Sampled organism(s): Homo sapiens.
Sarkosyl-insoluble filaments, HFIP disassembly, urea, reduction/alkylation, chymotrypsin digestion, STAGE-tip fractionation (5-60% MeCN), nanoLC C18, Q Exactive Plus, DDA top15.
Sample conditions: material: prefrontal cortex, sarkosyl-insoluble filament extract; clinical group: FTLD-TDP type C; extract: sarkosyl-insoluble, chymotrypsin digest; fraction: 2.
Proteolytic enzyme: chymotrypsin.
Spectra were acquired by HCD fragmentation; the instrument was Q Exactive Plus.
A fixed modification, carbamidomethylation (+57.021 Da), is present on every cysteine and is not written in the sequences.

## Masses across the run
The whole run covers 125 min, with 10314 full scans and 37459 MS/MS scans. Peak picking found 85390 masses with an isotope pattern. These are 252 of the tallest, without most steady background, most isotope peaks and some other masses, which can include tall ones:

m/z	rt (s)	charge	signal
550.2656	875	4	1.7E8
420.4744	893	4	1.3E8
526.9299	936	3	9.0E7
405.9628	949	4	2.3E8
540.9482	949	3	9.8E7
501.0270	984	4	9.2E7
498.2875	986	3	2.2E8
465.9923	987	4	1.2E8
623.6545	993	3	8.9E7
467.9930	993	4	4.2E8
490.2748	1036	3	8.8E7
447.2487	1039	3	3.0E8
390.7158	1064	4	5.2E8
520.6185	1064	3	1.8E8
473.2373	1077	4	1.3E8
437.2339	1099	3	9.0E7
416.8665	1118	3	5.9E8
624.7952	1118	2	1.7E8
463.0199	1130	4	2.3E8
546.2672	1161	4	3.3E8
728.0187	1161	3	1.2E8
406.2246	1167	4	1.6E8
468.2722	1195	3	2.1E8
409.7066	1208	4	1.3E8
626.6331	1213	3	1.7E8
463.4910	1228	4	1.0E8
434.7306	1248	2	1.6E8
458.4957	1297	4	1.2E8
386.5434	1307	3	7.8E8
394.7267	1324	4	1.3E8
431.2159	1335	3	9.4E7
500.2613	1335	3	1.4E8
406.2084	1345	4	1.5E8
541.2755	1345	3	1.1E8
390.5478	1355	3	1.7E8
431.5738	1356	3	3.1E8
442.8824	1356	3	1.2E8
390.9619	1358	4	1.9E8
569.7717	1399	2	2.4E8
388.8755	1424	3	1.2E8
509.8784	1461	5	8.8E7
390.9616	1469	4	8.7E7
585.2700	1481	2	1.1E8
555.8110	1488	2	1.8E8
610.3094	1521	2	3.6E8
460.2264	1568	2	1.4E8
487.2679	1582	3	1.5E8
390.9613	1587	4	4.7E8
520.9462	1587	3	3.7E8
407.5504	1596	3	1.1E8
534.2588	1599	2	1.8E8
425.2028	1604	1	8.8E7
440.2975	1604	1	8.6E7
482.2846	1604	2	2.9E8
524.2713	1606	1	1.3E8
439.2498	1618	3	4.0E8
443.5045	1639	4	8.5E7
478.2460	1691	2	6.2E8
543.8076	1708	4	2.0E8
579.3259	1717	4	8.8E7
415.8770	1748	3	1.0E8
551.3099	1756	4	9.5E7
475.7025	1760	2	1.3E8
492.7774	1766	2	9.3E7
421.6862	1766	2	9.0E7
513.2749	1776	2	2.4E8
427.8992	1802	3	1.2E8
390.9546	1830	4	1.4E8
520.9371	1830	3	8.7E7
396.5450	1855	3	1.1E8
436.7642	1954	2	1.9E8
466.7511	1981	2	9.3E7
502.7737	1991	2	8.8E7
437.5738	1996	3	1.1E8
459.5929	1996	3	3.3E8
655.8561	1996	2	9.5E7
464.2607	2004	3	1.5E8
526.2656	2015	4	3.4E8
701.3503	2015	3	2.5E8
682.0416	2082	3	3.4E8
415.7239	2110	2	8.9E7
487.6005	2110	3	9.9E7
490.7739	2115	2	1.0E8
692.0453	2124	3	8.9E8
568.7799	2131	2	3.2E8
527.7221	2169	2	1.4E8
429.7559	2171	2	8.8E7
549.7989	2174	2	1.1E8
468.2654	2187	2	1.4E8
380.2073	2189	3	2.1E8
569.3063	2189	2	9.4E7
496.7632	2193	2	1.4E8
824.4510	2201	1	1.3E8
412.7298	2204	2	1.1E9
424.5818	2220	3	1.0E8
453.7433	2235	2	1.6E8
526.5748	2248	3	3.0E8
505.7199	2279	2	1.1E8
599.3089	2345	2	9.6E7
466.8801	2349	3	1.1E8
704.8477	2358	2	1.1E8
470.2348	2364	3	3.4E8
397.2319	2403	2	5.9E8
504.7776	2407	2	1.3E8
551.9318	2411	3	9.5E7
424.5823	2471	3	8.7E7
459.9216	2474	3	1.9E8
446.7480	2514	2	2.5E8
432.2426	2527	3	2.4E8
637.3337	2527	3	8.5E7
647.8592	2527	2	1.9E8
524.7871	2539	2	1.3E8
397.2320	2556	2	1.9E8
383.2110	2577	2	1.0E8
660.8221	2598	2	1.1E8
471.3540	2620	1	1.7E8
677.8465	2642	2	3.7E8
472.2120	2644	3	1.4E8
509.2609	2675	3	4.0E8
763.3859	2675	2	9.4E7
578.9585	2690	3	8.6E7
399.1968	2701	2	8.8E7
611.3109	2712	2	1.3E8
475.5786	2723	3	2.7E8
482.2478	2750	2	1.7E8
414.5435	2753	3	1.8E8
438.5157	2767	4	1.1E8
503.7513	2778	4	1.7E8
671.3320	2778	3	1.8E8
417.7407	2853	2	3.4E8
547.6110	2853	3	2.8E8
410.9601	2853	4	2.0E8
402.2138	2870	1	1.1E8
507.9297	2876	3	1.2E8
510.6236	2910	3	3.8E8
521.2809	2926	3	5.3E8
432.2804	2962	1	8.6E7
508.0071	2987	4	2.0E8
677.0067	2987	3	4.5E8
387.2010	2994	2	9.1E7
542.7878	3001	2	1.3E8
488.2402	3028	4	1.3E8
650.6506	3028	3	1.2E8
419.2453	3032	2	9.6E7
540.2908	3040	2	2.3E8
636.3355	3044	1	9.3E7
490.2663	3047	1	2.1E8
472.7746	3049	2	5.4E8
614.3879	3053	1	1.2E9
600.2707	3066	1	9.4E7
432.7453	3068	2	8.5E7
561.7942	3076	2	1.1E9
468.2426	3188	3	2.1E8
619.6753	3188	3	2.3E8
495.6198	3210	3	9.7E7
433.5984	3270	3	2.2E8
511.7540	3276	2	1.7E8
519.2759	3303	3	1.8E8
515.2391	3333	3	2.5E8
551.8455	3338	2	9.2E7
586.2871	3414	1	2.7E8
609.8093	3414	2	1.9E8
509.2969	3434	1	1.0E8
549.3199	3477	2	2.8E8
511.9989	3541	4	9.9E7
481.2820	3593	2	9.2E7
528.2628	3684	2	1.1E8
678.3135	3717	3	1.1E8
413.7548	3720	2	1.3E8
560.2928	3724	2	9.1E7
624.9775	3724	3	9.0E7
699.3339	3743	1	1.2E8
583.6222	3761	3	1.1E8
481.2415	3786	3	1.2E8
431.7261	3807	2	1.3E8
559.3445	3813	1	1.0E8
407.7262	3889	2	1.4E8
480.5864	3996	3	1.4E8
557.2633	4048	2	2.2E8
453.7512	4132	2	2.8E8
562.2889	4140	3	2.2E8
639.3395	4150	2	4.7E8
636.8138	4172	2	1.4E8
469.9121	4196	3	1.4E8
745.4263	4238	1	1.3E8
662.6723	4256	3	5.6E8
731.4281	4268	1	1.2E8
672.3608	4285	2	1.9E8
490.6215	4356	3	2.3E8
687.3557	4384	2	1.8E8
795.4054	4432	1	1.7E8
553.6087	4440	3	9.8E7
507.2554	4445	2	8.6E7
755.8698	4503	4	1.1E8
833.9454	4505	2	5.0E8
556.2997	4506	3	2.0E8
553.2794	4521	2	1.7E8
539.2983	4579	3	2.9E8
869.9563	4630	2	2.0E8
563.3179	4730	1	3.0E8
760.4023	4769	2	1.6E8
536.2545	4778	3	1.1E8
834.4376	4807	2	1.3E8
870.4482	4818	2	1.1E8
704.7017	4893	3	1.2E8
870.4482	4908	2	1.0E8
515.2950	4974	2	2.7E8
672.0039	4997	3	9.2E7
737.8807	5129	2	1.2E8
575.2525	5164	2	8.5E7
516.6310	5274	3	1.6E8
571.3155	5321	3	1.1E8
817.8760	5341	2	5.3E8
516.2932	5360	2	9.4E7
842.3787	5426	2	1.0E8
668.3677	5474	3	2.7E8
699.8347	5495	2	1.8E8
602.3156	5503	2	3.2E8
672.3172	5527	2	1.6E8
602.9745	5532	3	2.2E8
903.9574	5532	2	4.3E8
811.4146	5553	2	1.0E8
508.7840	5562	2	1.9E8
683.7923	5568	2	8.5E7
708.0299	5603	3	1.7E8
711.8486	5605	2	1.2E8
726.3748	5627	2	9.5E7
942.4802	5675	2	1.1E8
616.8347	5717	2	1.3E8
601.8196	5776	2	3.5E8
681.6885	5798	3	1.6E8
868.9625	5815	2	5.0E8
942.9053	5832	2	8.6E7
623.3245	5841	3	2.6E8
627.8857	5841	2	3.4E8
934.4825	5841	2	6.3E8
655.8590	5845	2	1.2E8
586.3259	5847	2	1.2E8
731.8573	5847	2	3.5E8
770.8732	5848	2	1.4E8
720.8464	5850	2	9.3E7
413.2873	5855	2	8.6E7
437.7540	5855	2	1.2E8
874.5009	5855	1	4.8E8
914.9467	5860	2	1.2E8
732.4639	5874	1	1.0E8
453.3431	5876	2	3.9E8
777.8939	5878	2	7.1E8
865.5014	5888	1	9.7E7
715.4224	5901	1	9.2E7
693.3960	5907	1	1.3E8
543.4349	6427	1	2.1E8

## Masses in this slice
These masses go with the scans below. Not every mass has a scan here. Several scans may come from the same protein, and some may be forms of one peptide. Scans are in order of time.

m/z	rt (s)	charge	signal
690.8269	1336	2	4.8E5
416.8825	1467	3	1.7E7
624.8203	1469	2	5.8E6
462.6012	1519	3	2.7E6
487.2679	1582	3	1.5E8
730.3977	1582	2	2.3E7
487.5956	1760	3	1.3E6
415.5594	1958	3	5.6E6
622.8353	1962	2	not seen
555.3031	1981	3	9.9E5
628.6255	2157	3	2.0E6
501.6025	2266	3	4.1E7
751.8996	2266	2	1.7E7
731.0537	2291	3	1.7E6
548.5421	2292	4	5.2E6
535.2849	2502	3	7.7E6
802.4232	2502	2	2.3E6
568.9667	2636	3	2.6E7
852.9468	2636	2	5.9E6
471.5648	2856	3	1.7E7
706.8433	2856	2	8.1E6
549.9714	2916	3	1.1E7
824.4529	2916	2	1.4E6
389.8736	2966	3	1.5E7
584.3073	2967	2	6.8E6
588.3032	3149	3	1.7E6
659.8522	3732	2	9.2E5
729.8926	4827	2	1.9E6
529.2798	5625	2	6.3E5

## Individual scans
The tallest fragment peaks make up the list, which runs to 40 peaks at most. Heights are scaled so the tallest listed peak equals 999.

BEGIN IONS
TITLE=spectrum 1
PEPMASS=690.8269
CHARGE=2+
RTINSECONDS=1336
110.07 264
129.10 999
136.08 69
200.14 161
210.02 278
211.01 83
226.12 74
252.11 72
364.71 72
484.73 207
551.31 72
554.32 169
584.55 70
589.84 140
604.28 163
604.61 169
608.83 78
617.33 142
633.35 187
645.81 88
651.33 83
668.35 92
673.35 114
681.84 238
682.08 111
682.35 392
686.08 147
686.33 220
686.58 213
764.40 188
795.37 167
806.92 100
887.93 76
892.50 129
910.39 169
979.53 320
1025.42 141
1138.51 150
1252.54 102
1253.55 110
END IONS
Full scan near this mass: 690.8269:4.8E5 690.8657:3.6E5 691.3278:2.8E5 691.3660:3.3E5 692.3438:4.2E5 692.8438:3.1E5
Top hit: KNIDDGTSDRPY (confidence 0.90)
Protein: Large ribosomal subunit protein eL27 (RPL27, P61353)
Identified fragments:
Imm-Y 136.08
b2-NH3 226.12
y7 795.37
y8 910.39
y9 1025.42
y10 1138.51
y11 1252.54
y11 isotope 1253.55

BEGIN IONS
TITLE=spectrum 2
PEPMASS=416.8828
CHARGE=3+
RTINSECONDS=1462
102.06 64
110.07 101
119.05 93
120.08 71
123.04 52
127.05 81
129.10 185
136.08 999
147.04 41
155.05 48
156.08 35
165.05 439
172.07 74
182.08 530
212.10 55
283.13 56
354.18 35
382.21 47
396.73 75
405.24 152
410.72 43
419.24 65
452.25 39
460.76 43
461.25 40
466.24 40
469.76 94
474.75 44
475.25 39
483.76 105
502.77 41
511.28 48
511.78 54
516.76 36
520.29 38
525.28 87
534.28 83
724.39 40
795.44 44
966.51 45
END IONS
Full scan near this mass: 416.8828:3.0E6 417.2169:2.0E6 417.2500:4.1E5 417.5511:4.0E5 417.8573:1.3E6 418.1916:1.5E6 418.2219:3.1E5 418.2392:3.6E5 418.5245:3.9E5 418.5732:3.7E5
Top hit: GNGKRPNLETY (confidence 0.99)
Protein: Ganglioside-induced differentiation-associated protein 1 (GDAP1, Q8TB36)
Identified fragments:
Imm-E 102.06
Imm-Y 136.08
b2-NH3 155.05
b2 172.07
y1 182.08
int. PN 212.10
y2 283.13
b7-NH3++ 354.18
b8-NH3++ 410.72
b8++ 419.24
b9-H2O++ 474.75
b9-NH3++ 475.25
b9++ 483.76
b10-H2O++ 525.28
b10++ 534.28
b7 724.39
b9 966.51

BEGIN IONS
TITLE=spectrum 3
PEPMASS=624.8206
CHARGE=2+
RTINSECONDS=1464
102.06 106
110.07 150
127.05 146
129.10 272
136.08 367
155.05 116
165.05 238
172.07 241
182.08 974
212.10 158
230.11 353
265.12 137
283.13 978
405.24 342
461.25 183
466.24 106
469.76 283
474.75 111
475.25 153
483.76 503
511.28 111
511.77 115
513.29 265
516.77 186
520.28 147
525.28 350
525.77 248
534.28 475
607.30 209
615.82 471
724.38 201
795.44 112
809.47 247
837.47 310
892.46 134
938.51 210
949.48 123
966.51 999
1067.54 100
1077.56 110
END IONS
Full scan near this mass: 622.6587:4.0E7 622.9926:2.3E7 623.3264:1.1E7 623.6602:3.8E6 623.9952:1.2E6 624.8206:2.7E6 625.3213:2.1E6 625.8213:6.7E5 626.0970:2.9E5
Same neutral mass as scan 2, in a different charge state and at about the same time. The peaks in common include scan 2's b2, b7, b9, b9++, b10++, y1 and y2.
Top hit: GNGKRPNLETY (confidence 0.99)
Protein: Ganglioside-induced differentiation-associated protein 1 (GDAP1, Q8TB36)
Identified fragments:
Imm-E 102.06
Imm-Y 136.08
b2-NH3 155.05
b2 172.07
y1 182.08
int. PN 212.10
y2-H2O 265.12
y2 283.13
b9-H2O++ 474.75
b9-NH3++ 475.25
b9++ 483.76
b5 513.29
b10-H2O++ 525.28
b10-NH3++ 525.77
b10++ 534.28
p-H2O++ 615.82
b7 724.38
a8 809.47
b8 837.47
y7 892.46
a9 938.51
b9-NH3 949.48
b9 966.51

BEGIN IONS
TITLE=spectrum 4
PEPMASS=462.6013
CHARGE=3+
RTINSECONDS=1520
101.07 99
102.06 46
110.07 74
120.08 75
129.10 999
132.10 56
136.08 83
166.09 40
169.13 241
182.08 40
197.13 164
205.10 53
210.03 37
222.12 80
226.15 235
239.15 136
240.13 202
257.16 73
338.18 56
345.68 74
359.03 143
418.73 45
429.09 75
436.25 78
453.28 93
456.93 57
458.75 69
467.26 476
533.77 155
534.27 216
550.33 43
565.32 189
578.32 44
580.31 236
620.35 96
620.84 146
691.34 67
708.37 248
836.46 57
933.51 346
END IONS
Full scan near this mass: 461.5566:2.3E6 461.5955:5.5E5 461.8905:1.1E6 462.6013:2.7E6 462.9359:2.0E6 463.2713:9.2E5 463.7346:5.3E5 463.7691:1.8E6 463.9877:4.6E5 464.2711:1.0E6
Top hit: KQPVPKQIERY (confidence 0.99)
Protein: [Pyruvate dehydrogenase (acetyl-transferring)] kinase isozyme 3, mitochondrial (PDK3, Q15120)
Identified fragments:
Imm-Q 101.07
Imm-E 102.06
b2-H2O++ 120.08
Imm-Y 136.08
int. PV-CO 169.13
y1 182.08
int. PV 197.13
int. PK 226.15
b2-H2O 239.15
b2-NH3 240.13
b2 257.16
y2 338.18
y5-H2O++ 345.68
y6++ 418.73
b4-NH3 436.25
b4 453.28
p-NH3+++ 456.93
y7-NH3++ 458.75
y7++ 467.26
b5 550.33
y9++ 565.32
y4 580.31
y10-H2O++ 620.35
y10-NH3++ 620.84
y5-NH3 691.34
y5 708.37
y6 836.46
y7 933.51

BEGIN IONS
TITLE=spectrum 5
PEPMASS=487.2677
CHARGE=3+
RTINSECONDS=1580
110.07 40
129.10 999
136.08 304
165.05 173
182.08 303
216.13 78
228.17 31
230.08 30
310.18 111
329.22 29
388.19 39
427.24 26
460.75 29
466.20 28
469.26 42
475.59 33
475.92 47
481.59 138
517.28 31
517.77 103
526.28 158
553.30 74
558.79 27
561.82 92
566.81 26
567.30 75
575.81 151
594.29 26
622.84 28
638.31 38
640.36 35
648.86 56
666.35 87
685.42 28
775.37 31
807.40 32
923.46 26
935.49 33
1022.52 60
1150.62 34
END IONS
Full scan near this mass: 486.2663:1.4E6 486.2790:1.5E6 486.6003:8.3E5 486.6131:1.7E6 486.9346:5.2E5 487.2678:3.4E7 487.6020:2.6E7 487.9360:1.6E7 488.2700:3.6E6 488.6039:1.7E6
Top hit: KSKLLDHDNVKY (confidence 0.99)
Protein: Ganglioside-induced differentiation-associated protein 1 (GDAP1, Q8TB36)
Identified fragments:
Imm-H 110.07
Imm-Y 136.08
y1 182.08
b2 216.13
int. VK 228.17
int. DN 230.08
y2 310.18
int. SKL 329.22
y6++ 388.19
b8-NH3++ 460.75
int. HDNV 466.20
b8++ 469.26
p-NH3+++ 481.59
b9-H2O++ 517.28
b9-NH3++ 517.77
b9++ 526.28
y9++ 558.79
b10-H2O++ 566.81
b10-NH3++ 567.30
b10++ 575.81
y10++ 622.84
y5 638.31
y11++ 666.35
b6 685.42
y6 775.37
b10 1150.62

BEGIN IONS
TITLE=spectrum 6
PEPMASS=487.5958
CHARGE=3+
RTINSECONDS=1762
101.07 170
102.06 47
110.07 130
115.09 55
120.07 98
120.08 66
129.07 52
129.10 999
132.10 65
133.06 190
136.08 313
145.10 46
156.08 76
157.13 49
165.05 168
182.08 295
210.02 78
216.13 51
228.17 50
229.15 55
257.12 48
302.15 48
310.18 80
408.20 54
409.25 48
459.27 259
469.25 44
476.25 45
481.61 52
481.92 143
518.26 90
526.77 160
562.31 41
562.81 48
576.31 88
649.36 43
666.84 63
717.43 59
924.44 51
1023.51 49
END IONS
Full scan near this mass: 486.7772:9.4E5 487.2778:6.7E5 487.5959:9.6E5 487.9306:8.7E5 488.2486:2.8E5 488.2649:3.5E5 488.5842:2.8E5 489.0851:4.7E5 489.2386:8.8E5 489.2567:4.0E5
Against scan 5, the neutral mass is about 0.98 Da heavier. Recurring here: that scan's b2, b8++, y1 and y2. Moved by the same mass, divided by the ion's charge: that scan's b9++ to 526.77, b10++ to 576.31, y11++ to 666.84.
Top hit: KSKLLDHDN(+0.98)VKY (confidence 0.95)
Protein: Ganglioside-induced differentiation-associated protein 1 (GDAP1, Q8TB36)
Identified fragments:
Imm-H 110.07
Imm-Y 136.08
y1 182.08
b2 216.13
y2 310.18
y3 409.25
b8++ 469.25
p-NH3+++ 481.92
b9-NH3++ 518.26
b9++ 526.77
b10++ 576.31
y11++ 666.84

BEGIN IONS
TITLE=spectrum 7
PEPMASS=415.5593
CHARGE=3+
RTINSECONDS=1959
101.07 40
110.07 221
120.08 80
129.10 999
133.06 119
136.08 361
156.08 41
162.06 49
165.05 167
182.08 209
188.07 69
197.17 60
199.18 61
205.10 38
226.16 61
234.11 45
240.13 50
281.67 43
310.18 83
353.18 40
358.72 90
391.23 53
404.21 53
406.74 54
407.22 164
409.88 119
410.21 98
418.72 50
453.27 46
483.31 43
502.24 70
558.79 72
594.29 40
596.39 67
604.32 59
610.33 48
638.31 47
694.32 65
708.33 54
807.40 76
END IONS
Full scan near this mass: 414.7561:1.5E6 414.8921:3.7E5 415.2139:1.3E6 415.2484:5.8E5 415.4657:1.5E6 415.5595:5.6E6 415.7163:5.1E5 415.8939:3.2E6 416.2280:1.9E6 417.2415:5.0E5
Relative to scan 5, this peptide measures about 215.13 Da lighter. The peaks in common include scan 5's y1, y2, y5 and y9++. Shifted by that mass, divided by the ion's charge: that scan's b9++ to 418.72 (b7++ here).
Top hit: KLLDHDNVKY (confidence 0.99)
Protein: Ganglioside-induced differentiation-associated protein 1 (GDAP1, Q8TB36)
Identified fragments:
Imm-H 110.07
Imm-Y 136.08
y1 182.08
y2 310.18
b6-NH3++ 353.18
y3-H2O 391.23
p-NH3+++ 409.88
b7++ 418.72
b4-NH3 453.27
y8++ 502.24
y9++ 558.79
y5 638.31

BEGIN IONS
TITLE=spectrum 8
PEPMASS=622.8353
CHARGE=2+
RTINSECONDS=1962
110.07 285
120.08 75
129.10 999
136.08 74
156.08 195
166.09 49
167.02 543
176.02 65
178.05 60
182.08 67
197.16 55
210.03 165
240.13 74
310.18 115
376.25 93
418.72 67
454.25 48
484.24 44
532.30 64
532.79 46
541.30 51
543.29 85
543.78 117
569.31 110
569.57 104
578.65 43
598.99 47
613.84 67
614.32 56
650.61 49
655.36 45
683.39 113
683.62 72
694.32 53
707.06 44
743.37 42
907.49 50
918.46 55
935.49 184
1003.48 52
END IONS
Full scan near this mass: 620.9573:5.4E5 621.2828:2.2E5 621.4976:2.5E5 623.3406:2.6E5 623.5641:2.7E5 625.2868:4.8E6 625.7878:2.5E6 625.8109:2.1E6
Same neutral mass as scan 7, at another charge and at about the same time. Recurring here: that scan's b7++, y1 and y2.
Top hit: KLLDHDNVKY (confidence 0.85)
Protein: Ganglioside-induced differentiation-associated protein 1 (GDAP1, Q8TB36)
Identified fragments:
Imm-H 110.07
Imm-Y 136.08
y1 182.08
y2 310.18
b7++ 418.72
b9++ 532.30
p-H2O++ 613.84
p-NH3++ 614.32
a8 907.49
b8-NH3 918.46
b8 935.49
y8 1003.48

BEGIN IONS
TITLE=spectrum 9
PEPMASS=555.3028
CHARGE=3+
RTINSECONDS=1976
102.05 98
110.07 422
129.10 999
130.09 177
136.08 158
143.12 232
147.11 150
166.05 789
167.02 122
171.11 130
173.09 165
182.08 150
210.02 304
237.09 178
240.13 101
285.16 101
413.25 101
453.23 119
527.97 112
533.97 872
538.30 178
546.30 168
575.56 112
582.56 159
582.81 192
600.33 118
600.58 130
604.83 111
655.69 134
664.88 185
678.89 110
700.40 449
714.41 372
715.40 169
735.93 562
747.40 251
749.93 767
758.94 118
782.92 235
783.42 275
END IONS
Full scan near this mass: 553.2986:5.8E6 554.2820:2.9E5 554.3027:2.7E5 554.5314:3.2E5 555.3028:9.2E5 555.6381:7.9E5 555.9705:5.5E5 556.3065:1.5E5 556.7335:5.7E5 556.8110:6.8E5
Top hit: VAGIDRYPRKVTAAM(+15.99) (confidence 0.90)
Protein: Large ribosomal subunit protein eL27 (RPL27, P61353)
Identified fragments:
y1-CH4SO 102.05
Imm-Y 136.08
a2 143.12
y1 166.05
b2 171.11
y2-CH4SO 173.09
y2 237.09
p-CH4SO+++ 533.97
y10++ 604.83
b12++ 678.89
b13++ 714.41
y13-CH4SO++ 715.40
y13++ 747.40
b14++ 749.93
y14++ 782.92
y14++ isotope 783.42

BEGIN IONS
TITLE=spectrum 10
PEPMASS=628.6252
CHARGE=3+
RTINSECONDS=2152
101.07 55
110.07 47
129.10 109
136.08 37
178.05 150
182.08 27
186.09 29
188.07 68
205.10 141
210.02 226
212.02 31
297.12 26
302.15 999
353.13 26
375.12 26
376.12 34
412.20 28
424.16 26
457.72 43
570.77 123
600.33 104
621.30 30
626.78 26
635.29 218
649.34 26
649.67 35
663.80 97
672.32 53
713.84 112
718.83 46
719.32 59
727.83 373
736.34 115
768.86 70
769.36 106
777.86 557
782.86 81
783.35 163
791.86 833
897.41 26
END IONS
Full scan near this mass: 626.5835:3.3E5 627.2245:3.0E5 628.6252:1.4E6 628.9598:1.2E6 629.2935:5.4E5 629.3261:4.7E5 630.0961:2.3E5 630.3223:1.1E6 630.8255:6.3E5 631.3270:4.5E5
Top hit: QRRNEETPEEGQQPW (confidence 0.99)
Protein: Ganglioside-induced differentiation-associated protein 1 (GDAP1, Q8TB36)
Identified fragments:
a1 101.07
int. GQ 186.09
y1 205.10
y2 302.15
y3-H2O 412.20
b7++ 457.72
b9++ 570.77
b10-NH3++ 626.78
b10++ 635.29
b11++ 663.80
b12-H2O++ 718.83
b12-NH3++ 719.32
b12++ 727.83
b13-H2O++ 782.86
b13-NH3++ 783.35
b13++ 791.86
b7-NH3 897.41

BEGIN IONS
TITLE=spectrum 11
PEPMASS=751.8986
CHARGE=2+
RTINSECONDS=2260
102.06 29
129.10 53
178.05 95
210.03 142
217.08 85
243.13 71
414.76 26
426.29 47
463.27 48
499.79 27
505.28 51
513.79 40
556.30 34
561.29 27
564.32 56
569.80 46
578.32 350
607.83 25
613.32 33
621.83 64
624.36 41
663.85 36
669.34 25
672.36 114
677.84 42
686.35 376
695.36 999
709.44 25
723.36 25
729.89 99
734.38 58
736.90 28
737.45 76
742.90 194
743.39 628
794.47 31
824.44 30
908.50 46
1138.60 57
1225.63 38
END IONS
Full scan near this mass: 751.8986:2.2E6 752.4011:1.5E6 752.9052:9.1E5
Top hit: RIRSQIGNTESEL (confidence 0.99)
Protein: Ganglioside-induced differentiation-associated protein 1 (GDAP1, Q8TB36)
Identified fragments:
Imm-E 102.06
int. ES 217.08
y2-H2O 243.13
b3 426.29
b8++ 463.27
b9-NH3++ 505.28
b9++ 513.79
b10-NH3++ 569.80
b10++ 578.32
b11-NH3++ 613.32
b11++ 621.83
b5-NH3 624.36
b12-NH3++ 677.84
b12++ 686.35
b6-NH3 737.45
p-H2O++ 742.90
p-NH3++ 743.39
b7-NH3 794.47
b8-NH3 908.50
b10-NH3 1138.60
b11-NH3 1225.63

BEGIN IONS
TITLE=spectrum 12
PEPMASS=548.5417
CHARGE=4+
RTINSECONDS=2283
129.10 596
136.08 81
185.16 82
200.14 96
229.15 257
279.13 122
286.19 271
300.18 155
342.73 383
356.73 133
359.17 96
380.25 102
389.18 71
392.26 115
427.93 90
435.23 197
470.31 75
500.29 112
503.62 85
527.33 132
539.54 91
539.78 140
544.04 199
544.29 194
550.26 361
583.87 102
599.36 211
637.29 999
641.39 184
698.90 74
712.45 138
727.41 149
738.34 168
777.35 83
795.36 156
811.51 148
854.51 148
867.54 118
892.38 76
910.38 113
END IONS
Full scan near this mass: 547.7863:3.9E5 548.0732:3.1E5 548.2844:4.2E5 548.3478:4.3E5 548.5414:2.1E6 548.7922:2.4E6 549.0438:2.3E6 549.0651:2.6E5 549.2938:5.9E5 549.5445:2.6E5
Top hit: SGRKAVIVKNIDDGTSDRPY (confidence 0.99)
Protein: Large ribosomal subunit protein eL27 (RPL27, P61353)
Identified fragments:
Imm-Y 136.08
int. KA 200.14
y2 279.13
b6++ 300.18
b7++ 356.73
int. SDR 359.17
y7-H2O++ 389.18
b12+++ 427.93
y3 435.23
b9++ 470.31
b5 500.29
b10++ 527.33
p-H2O++++ 544.04
p-NH3++++ 544.29
y4 550.26
b11++ 583.87
b6 599.36
y5 637.29
b12++ 641.39
b13++ 698.90
b7 712.45
b14++ 727.41
y6 738.34
y7-H2O 777.35
y7 795.36
b8 811.51
y8-H2O 892.38
y8 910.38

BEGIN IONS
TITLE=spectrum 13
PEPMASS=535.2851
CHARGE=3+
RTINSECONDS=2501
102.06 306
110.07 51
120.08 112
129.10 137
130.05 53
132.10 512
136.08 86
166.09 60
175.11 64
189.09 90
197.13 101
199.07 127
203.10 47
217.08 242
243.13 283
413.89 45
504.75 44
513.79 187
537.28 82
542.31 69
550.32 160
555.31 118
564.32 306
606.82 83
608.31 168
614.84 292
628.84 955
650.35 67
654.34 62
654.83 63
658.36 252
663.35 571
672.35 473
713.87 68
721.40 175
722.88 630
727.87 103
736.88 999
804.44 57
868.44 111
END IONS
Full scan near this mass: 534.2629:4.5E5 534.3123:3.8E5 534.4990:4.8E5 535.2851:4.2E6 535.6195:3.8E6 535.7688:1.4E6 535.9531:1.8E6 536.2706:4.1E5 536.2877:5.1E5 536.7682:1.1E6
Relative to scan 11, this peptide measures about 101.05 Da heavier. Moved by the same mass, divided by the ion's charge: scan 11's b8++ to 513.79 (b9++ here), b9++ to 564.32 (b10++ here), b10++ to 628.84 (b11++ here), b11++ to 672.35 (b12++ here), b12++ to 736.88 (b13++ here).
Top hit: TRIRSQIGNTESEL (confidence 0.90)
Protein: Ganglioside-induced differentiation-associated protein 1 (GDAP1, Q8TB36)
Identified fragments:
Imm-E 102.06
y1 132.10
int. ES-CO 189.09
int. ES-H2O 199.07
int. ES 217.08
y2-H2O 243.13
b9++ 513.79
b10-H2O++ 555.31
b10++ 564.32
b11++ 628.84
b12-H2O++ 663.35
b12++ 672.35
b13-H2O++ 727.87
b13++ 736.88

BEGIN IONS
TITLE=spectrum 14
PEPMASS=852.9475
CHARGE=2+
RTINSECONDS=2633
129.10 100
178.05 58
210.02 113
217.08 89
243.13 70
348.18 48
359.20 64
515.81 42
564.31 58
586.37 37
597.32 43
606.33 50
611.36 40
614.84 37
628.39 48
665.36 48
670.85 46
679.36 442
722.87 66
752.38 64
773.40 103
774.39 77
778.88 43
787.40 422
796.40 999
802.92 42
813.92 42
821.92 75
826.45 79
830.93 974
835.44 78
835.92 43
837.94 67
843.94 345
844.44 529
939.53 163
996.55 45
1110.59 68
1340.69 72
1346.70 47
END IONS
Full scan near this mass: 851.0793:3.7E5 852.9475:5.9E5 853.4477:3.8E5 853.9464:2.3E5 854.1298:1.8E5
Relative to scan 13, this peptide measures about 101.05 Da heavier. Shifted by that mass, divided by the ion's charge: scan 13's b9++ to 564.31 (b10++ here), b10++ to 614.84 (b11++ here), b11++ to 679.36 (b12++ here), b12++ to 722.87 (b13++ here), b13++ to 787.40 (b14++ here).
Top hit: TTRIRSQIGNTESEL (confidence 0.99)
Protein: Ganglioside-induced differentiation-associated protein 1 (GDAP1, Q8TB36)
Identified fragments:
int. ES 217.08
y2-H2O 243.13
y3 348.18
b3 359.20
b10++ 564.31
b11-NH3++ 606.33
b5-NH3 611.36
b11++ 614.84
b5 628.39
b12-NH3++ 670.85
b12++ 679.36
b13++ 722.87
b14-NH3++ 778.88
b14++ 787.40
b7-NH3 826.45
p-H2O++ 843.94
p-NH3++ 844.44
b8-NH3 939.53
b9-NH3 996.55
b10-NH3 1110.59
b12-NH3 1340.69
y12 1346.70

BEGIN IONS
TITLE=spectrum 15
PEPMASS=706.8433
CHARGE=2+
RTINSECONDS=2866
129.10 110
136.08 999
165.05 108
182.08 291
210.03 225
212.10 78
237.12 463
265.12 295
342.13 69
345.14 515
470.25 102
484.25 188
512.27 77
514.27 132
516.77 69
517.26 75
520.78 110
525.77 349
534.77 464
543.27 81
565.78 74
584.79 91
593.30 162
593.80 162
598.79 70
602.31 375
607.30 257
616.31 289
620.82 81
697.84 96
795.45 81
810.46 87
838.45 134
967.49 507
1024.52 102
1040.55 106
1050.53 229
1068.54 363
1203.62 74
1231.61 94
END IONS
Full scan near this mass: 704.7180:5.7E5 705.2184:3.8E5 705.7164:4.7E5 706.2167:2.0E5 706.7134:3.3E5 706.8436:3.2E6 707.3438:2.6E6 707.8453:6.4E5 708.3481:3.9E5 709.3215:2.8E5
Top hit: GN(+0.98)GKRPNLETYY (confidence 0.98)
Protein: Ganglioside-induced differentiation-associated protein 1 (GDAP1, Q8TB36)
Identified fragments:
Imm-Y 136.08
y1 182.08
int. PN 212.10
int. TY-CO 237.12
int. TY 265.12
y2 345.14
b9++ 484.25
b5 514.27
b10-H2O++ 525.77
b10++ 534.77
b11-H2O++ 607.30
b11++ 616.31
y10++ 620.82
p-H2O++ 697.84
a8 810.46
b8 838.45
b9 967.49
a10 1040.55
b10-H2O 1050.53
b10 1068.54
a11 1203.62
b11 1231.61

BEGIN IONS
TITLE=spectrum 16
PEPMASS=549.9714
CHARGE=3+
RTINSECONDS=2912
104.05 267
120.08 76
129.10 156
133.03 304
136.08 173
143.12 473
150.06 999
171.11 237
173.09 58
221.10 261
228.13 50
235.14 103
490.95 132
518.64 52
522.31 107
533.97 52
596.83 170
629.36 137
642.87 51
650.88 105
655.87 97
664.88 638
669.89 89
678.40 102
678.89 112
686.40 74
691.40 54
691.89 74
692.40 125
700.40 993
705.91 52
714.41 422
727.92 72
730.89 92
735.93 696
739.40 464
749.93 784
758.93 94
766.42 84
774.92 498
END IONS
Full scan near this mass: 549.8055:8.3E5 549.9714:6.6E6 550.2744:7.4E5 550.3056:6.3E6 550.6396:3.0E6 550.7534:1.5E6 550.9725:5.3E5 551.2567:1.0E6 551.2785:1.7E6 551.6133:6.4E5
Against scan 9, the neutral mass is about 15.99 Da lighter. Recurring here: scan 9's b2, b12++, b13++ and b14++. Moved by the same mass, divided by the ion's charge: that scan's y1 to 150.06, y2 to 221.10, y10++ to 596.83, y13++ to 739.40, y14++ to 774.92.
Top hit: VAGIDRYPRKVTAAM (confidence 0.98)
Protein: Large ribosomal subunit protein eL27 (RPL27, P61353)
Identified fragments:
Imm-M 104.05
Imm-Y 136.08
a2 143.12
y1 150.06
b2 171.11
int. TA 173.09
y2 221.10
b3 228.13
y10++ 596.83
b12-H2O++ 669.89
b12++ 678.89
b13++ 714.41
y13-NH3++ 730.89
y13++ 739.40
b14++ 749.93
y14++ 774.92

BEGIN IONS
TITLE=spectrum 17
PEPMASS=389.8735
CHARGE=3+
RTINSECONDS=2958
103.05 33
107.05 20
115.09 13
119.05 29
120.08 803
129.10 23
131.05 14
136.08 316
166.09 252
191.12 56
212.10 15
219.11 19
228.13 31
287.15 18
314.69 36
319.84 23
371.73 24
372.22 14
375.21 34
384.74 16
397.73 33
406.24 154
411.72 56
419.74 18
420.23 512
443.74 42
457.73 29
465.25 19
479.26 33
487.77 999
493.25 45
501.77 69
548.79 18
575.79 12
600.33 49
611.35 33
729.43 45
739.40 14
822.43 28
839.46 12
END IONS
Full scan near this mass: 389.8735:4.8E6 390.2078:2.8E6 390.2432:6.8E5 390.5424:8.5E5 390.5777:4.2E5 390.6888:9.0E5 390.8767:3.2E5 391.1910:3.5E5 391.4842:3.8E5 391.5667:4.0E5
Top hit: AFRPRPNYF (confidence 0.99)
Protein: Ganglioside-induced differentiation-associated protein 1 (GDAP1, Q8TB36)
Identified fragments:
Imm-F 120.08
Imm-Y 136.08
y1 166.09
a2 191.12
int. PN 212.10
b2 219.11
b5++ 314.69
b3 375.21
b7-NH3++ 411.72
b7++ 420.23
int. PRPN 465.25
b8-NH3++ 493.25
b8++ 501.77
y8++ 548.79
b5-NH3 611.35
b7-NH3 822.43
b7 839.46

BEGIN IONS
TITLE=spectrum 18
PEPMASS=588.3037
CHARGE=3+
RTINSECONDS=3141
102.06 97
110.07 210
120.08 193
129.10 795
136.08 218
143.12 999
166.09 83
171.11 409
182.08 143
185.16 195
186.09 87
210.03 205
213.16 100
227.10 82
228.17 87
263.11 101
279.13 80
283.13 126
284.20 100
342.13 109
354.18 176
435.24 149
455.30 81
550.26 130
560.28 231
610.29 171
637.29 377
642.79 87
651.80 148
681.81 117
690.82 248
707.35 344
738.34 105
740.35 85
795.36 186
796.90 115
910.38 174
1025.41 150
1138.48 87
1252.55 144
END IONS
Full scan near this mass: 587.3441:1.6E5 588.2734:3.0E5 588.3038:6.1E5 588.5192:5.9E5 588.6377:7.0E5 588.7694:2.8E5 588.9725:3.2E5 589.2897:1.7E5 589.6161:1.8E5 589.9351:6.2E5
Relative to scan 1, the neutral mass is about 382.25 Da heavier. Shared peaks include scan 1's y7, y8, y9, y10 and y11.
Top hit: AVIVKNIDDGTSDRPY (confidence 0.99)
Protein: Large ribosomal subunit protein eL27 (RPL27, P61353)
Identified fragments:
Imm-Y 136.08
a2 143.12
b2 171.11
y1 182.08
int. VI-CO 185.16
int. VI 213.16
int. VK 228.17
y2 279.13
b3 284.20
y3 435.24
int. IVKN 455.30
y4 550.26
y5 637.29
y12-H2O++ 681.81
y12++ 690.82
y6 738.34
y13++ 740.35
y7 795.36
y14++ 796.90
y8 910.38
y9 1025.41
y10 1138.48
y11 1252.55

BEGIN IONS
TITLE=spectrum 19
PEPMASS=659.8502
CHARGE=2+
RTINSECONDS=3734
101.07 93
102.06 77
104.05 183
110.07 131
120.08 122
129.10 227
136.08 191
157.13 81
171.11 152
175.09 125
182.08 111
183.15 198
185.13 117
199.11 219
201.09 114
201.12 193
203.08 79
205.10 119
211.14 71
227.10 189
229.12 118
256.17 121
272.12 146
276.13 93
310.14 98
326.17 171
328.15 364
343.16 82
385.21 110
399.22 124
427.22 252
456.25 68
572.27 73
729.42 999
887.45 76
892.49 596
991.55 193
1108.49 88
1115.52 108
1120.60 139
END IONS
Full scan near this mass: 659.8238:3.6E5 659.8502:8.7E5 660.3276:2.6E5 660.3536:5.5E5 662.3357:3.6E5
Top hit: TPEVYPTATRAL (confidence 0.90)
Protein: Synaptic vesicle 2-related protein (SVOP, Q8N4V2)
Identified fragments:
Imm-E 102.06
Imm-Y 136.08
a2 171.11
y2-H2O 185.13
b2 199.11
int. EV-CO 201.12
int. PE 227.10
int. EV 229.12
b3-H2O 310.14
int. PEV 326.17
b3 328.15
a4 399.22
b4 427.22
b5-H2O 572.27
y7 729.42
y8 892.49
y9 991.55
y10 1120.60

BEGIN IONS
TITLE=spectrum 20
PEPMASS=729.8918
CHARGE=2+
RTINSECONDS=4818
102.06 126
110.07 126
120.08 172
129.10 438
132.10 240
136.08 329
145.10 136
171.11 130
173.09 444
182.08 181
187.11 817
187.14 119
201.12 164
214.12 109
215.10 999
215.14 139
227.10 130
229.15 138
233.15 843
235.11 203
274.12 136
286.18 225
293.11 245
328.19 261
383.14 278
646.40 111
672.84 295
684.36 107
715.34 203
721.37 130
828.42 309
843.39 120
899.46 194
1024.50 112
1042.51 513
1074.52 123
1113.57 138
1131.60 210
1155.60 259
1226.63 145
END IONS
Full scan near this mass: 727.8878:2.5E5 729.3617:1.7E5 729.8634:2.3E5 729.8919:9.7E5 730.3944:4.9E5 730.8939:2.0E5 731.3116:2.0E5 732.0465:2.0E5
Top hit: DVLSGNQEKAIATL (confidence 0.99)
Protein: Synaptic vesicle 2-related protein (SVOP, Q8N4V2)
Identified fragments:
Imm-E 102.06
y1 132.10
int. AT-CO 145.10
int. AT 173.09
a2 187.11
int. LS 201.12
b2 215.10
y2-H2O 215.14
y2 233.15
y3-H2O 286.18
b3 328.19
p-NH3++ 721.37
b8 843.39
b10-H2O 1024.50
b10 1042.51
y11 1131.60
b11 1155.60
b12 1226.63

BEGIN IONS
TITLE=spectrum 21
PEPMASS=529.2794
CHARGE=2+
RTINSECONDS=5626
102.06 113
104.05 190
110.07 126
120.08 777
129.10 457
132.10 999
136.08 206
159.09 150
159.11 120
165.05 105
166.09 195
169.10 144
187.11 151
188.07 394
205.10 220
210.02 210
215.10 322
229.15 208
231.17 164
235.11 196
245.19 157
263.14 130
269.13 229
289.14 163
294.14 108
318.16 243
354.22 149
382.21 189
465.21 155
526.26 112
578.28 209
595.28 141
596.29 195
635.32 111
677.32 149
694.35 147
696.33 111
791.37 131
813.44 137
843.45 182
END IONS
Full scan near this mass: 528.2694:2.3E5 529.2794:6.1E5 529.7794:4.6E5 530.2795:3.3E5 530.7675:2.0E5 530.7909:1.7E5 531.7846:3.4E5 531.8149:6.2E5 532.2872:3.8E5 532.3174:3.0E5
Top hit: no peptide assigned

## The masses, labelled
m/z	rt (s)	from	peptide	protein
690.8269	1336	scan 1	KNIDDGTSDRPY	RPL27
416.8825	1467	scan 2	GNGKRPNLETY	GDAP1
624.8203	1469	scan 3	GNGKRPNLETY	GDAP1
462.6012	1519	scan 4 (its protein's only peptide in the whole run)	KQPVPKQIERY	PDK3 (rests on one peptide)
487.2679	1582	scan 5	KSKLLDHDNVKY	GDAP1
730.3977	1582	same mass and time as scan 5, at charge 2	KSKLLDHDNVKY	GDAP1
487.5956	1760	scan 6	KSKLLDHDN(+0.98)VKY	GDAP1
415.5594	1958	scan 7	KLLDHDNVKY	GDAP1
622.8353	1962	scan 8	KLLDHDNVKY	GDAP1
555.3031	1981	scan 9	VAGIDRYPRKVTAAM(+15.99)	RPL27
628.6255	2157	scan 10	QRRNEETPEEGQQPW	GDAP1
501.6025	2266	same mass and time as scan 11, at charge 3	RIRSQIGNTESEL	GDAP1
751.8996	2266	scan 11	RIRSQIGNTESEL	GDAP1
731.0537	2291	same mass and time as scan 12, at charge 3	SGRKAVIVKNIDDGTSDRPY	RPL27
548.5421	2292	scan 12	SGRKAVIVKNIDDGTSDRPY	RPL27
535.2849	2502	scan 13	TRIRSQIGNTESEL	GDAP1
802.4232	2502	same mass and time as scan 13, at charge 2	TRIRSQIGNTESEL	GDAP1
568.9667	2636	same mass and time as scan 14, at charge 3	TTRIRSQIGNTESEL	GDAP1
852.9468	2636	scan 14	TTRIRSQIGNTESEL	GDAP1
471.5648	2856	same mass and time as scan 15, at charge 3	GN(+0.98)GKRPNLETYY	GDAP1
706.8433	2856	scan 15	GN(+0.98)GKRPNLETYY	GDAP1
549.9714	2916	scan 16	VAGIDRYPRKVTAAM	RPL27
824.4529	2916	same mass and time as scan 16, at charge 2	VAGIDRYPRKVTAAM	RPL27
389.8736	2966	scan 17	AFRPRPNYF	GDAP1
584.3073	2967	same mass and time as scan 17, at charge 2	AFRPRPNYF	GDAP1
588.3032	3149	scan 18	AVIVKNIDDGTSDRPY	RPL27
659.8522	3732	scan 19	TPEVYPTATRAL	SVOP
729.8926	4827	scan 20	DVLSGNQEKAIATL	SVOP
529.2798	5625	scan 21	unknown	-

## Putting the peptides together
- Scans 1, 9, 12, 16 and 18: 4 peptides of Large ribosomal subunit protein eL27 (RPL27, P61353). These scans cover residues 19-38 and 43-57 of its 136 residues.
- Scans 2, 3, 5, 6, 7, 8, 10, 11, 13, 14, 15 and 17: 9 peptides of Ganglioside-induced differentiation-associated protein 1 (GDAP1, Q8TB36). These scans cover residues 157-171, 193-204, 224-238, 269-280 and 350-358 of its 358 residues.
- Scans 19 and 20: 2 peptides of Synaptic vesicle 2-related protein (SVOP, Q8N4V2). These scans cover residues 265-278 and 448-459 of its 548 residues.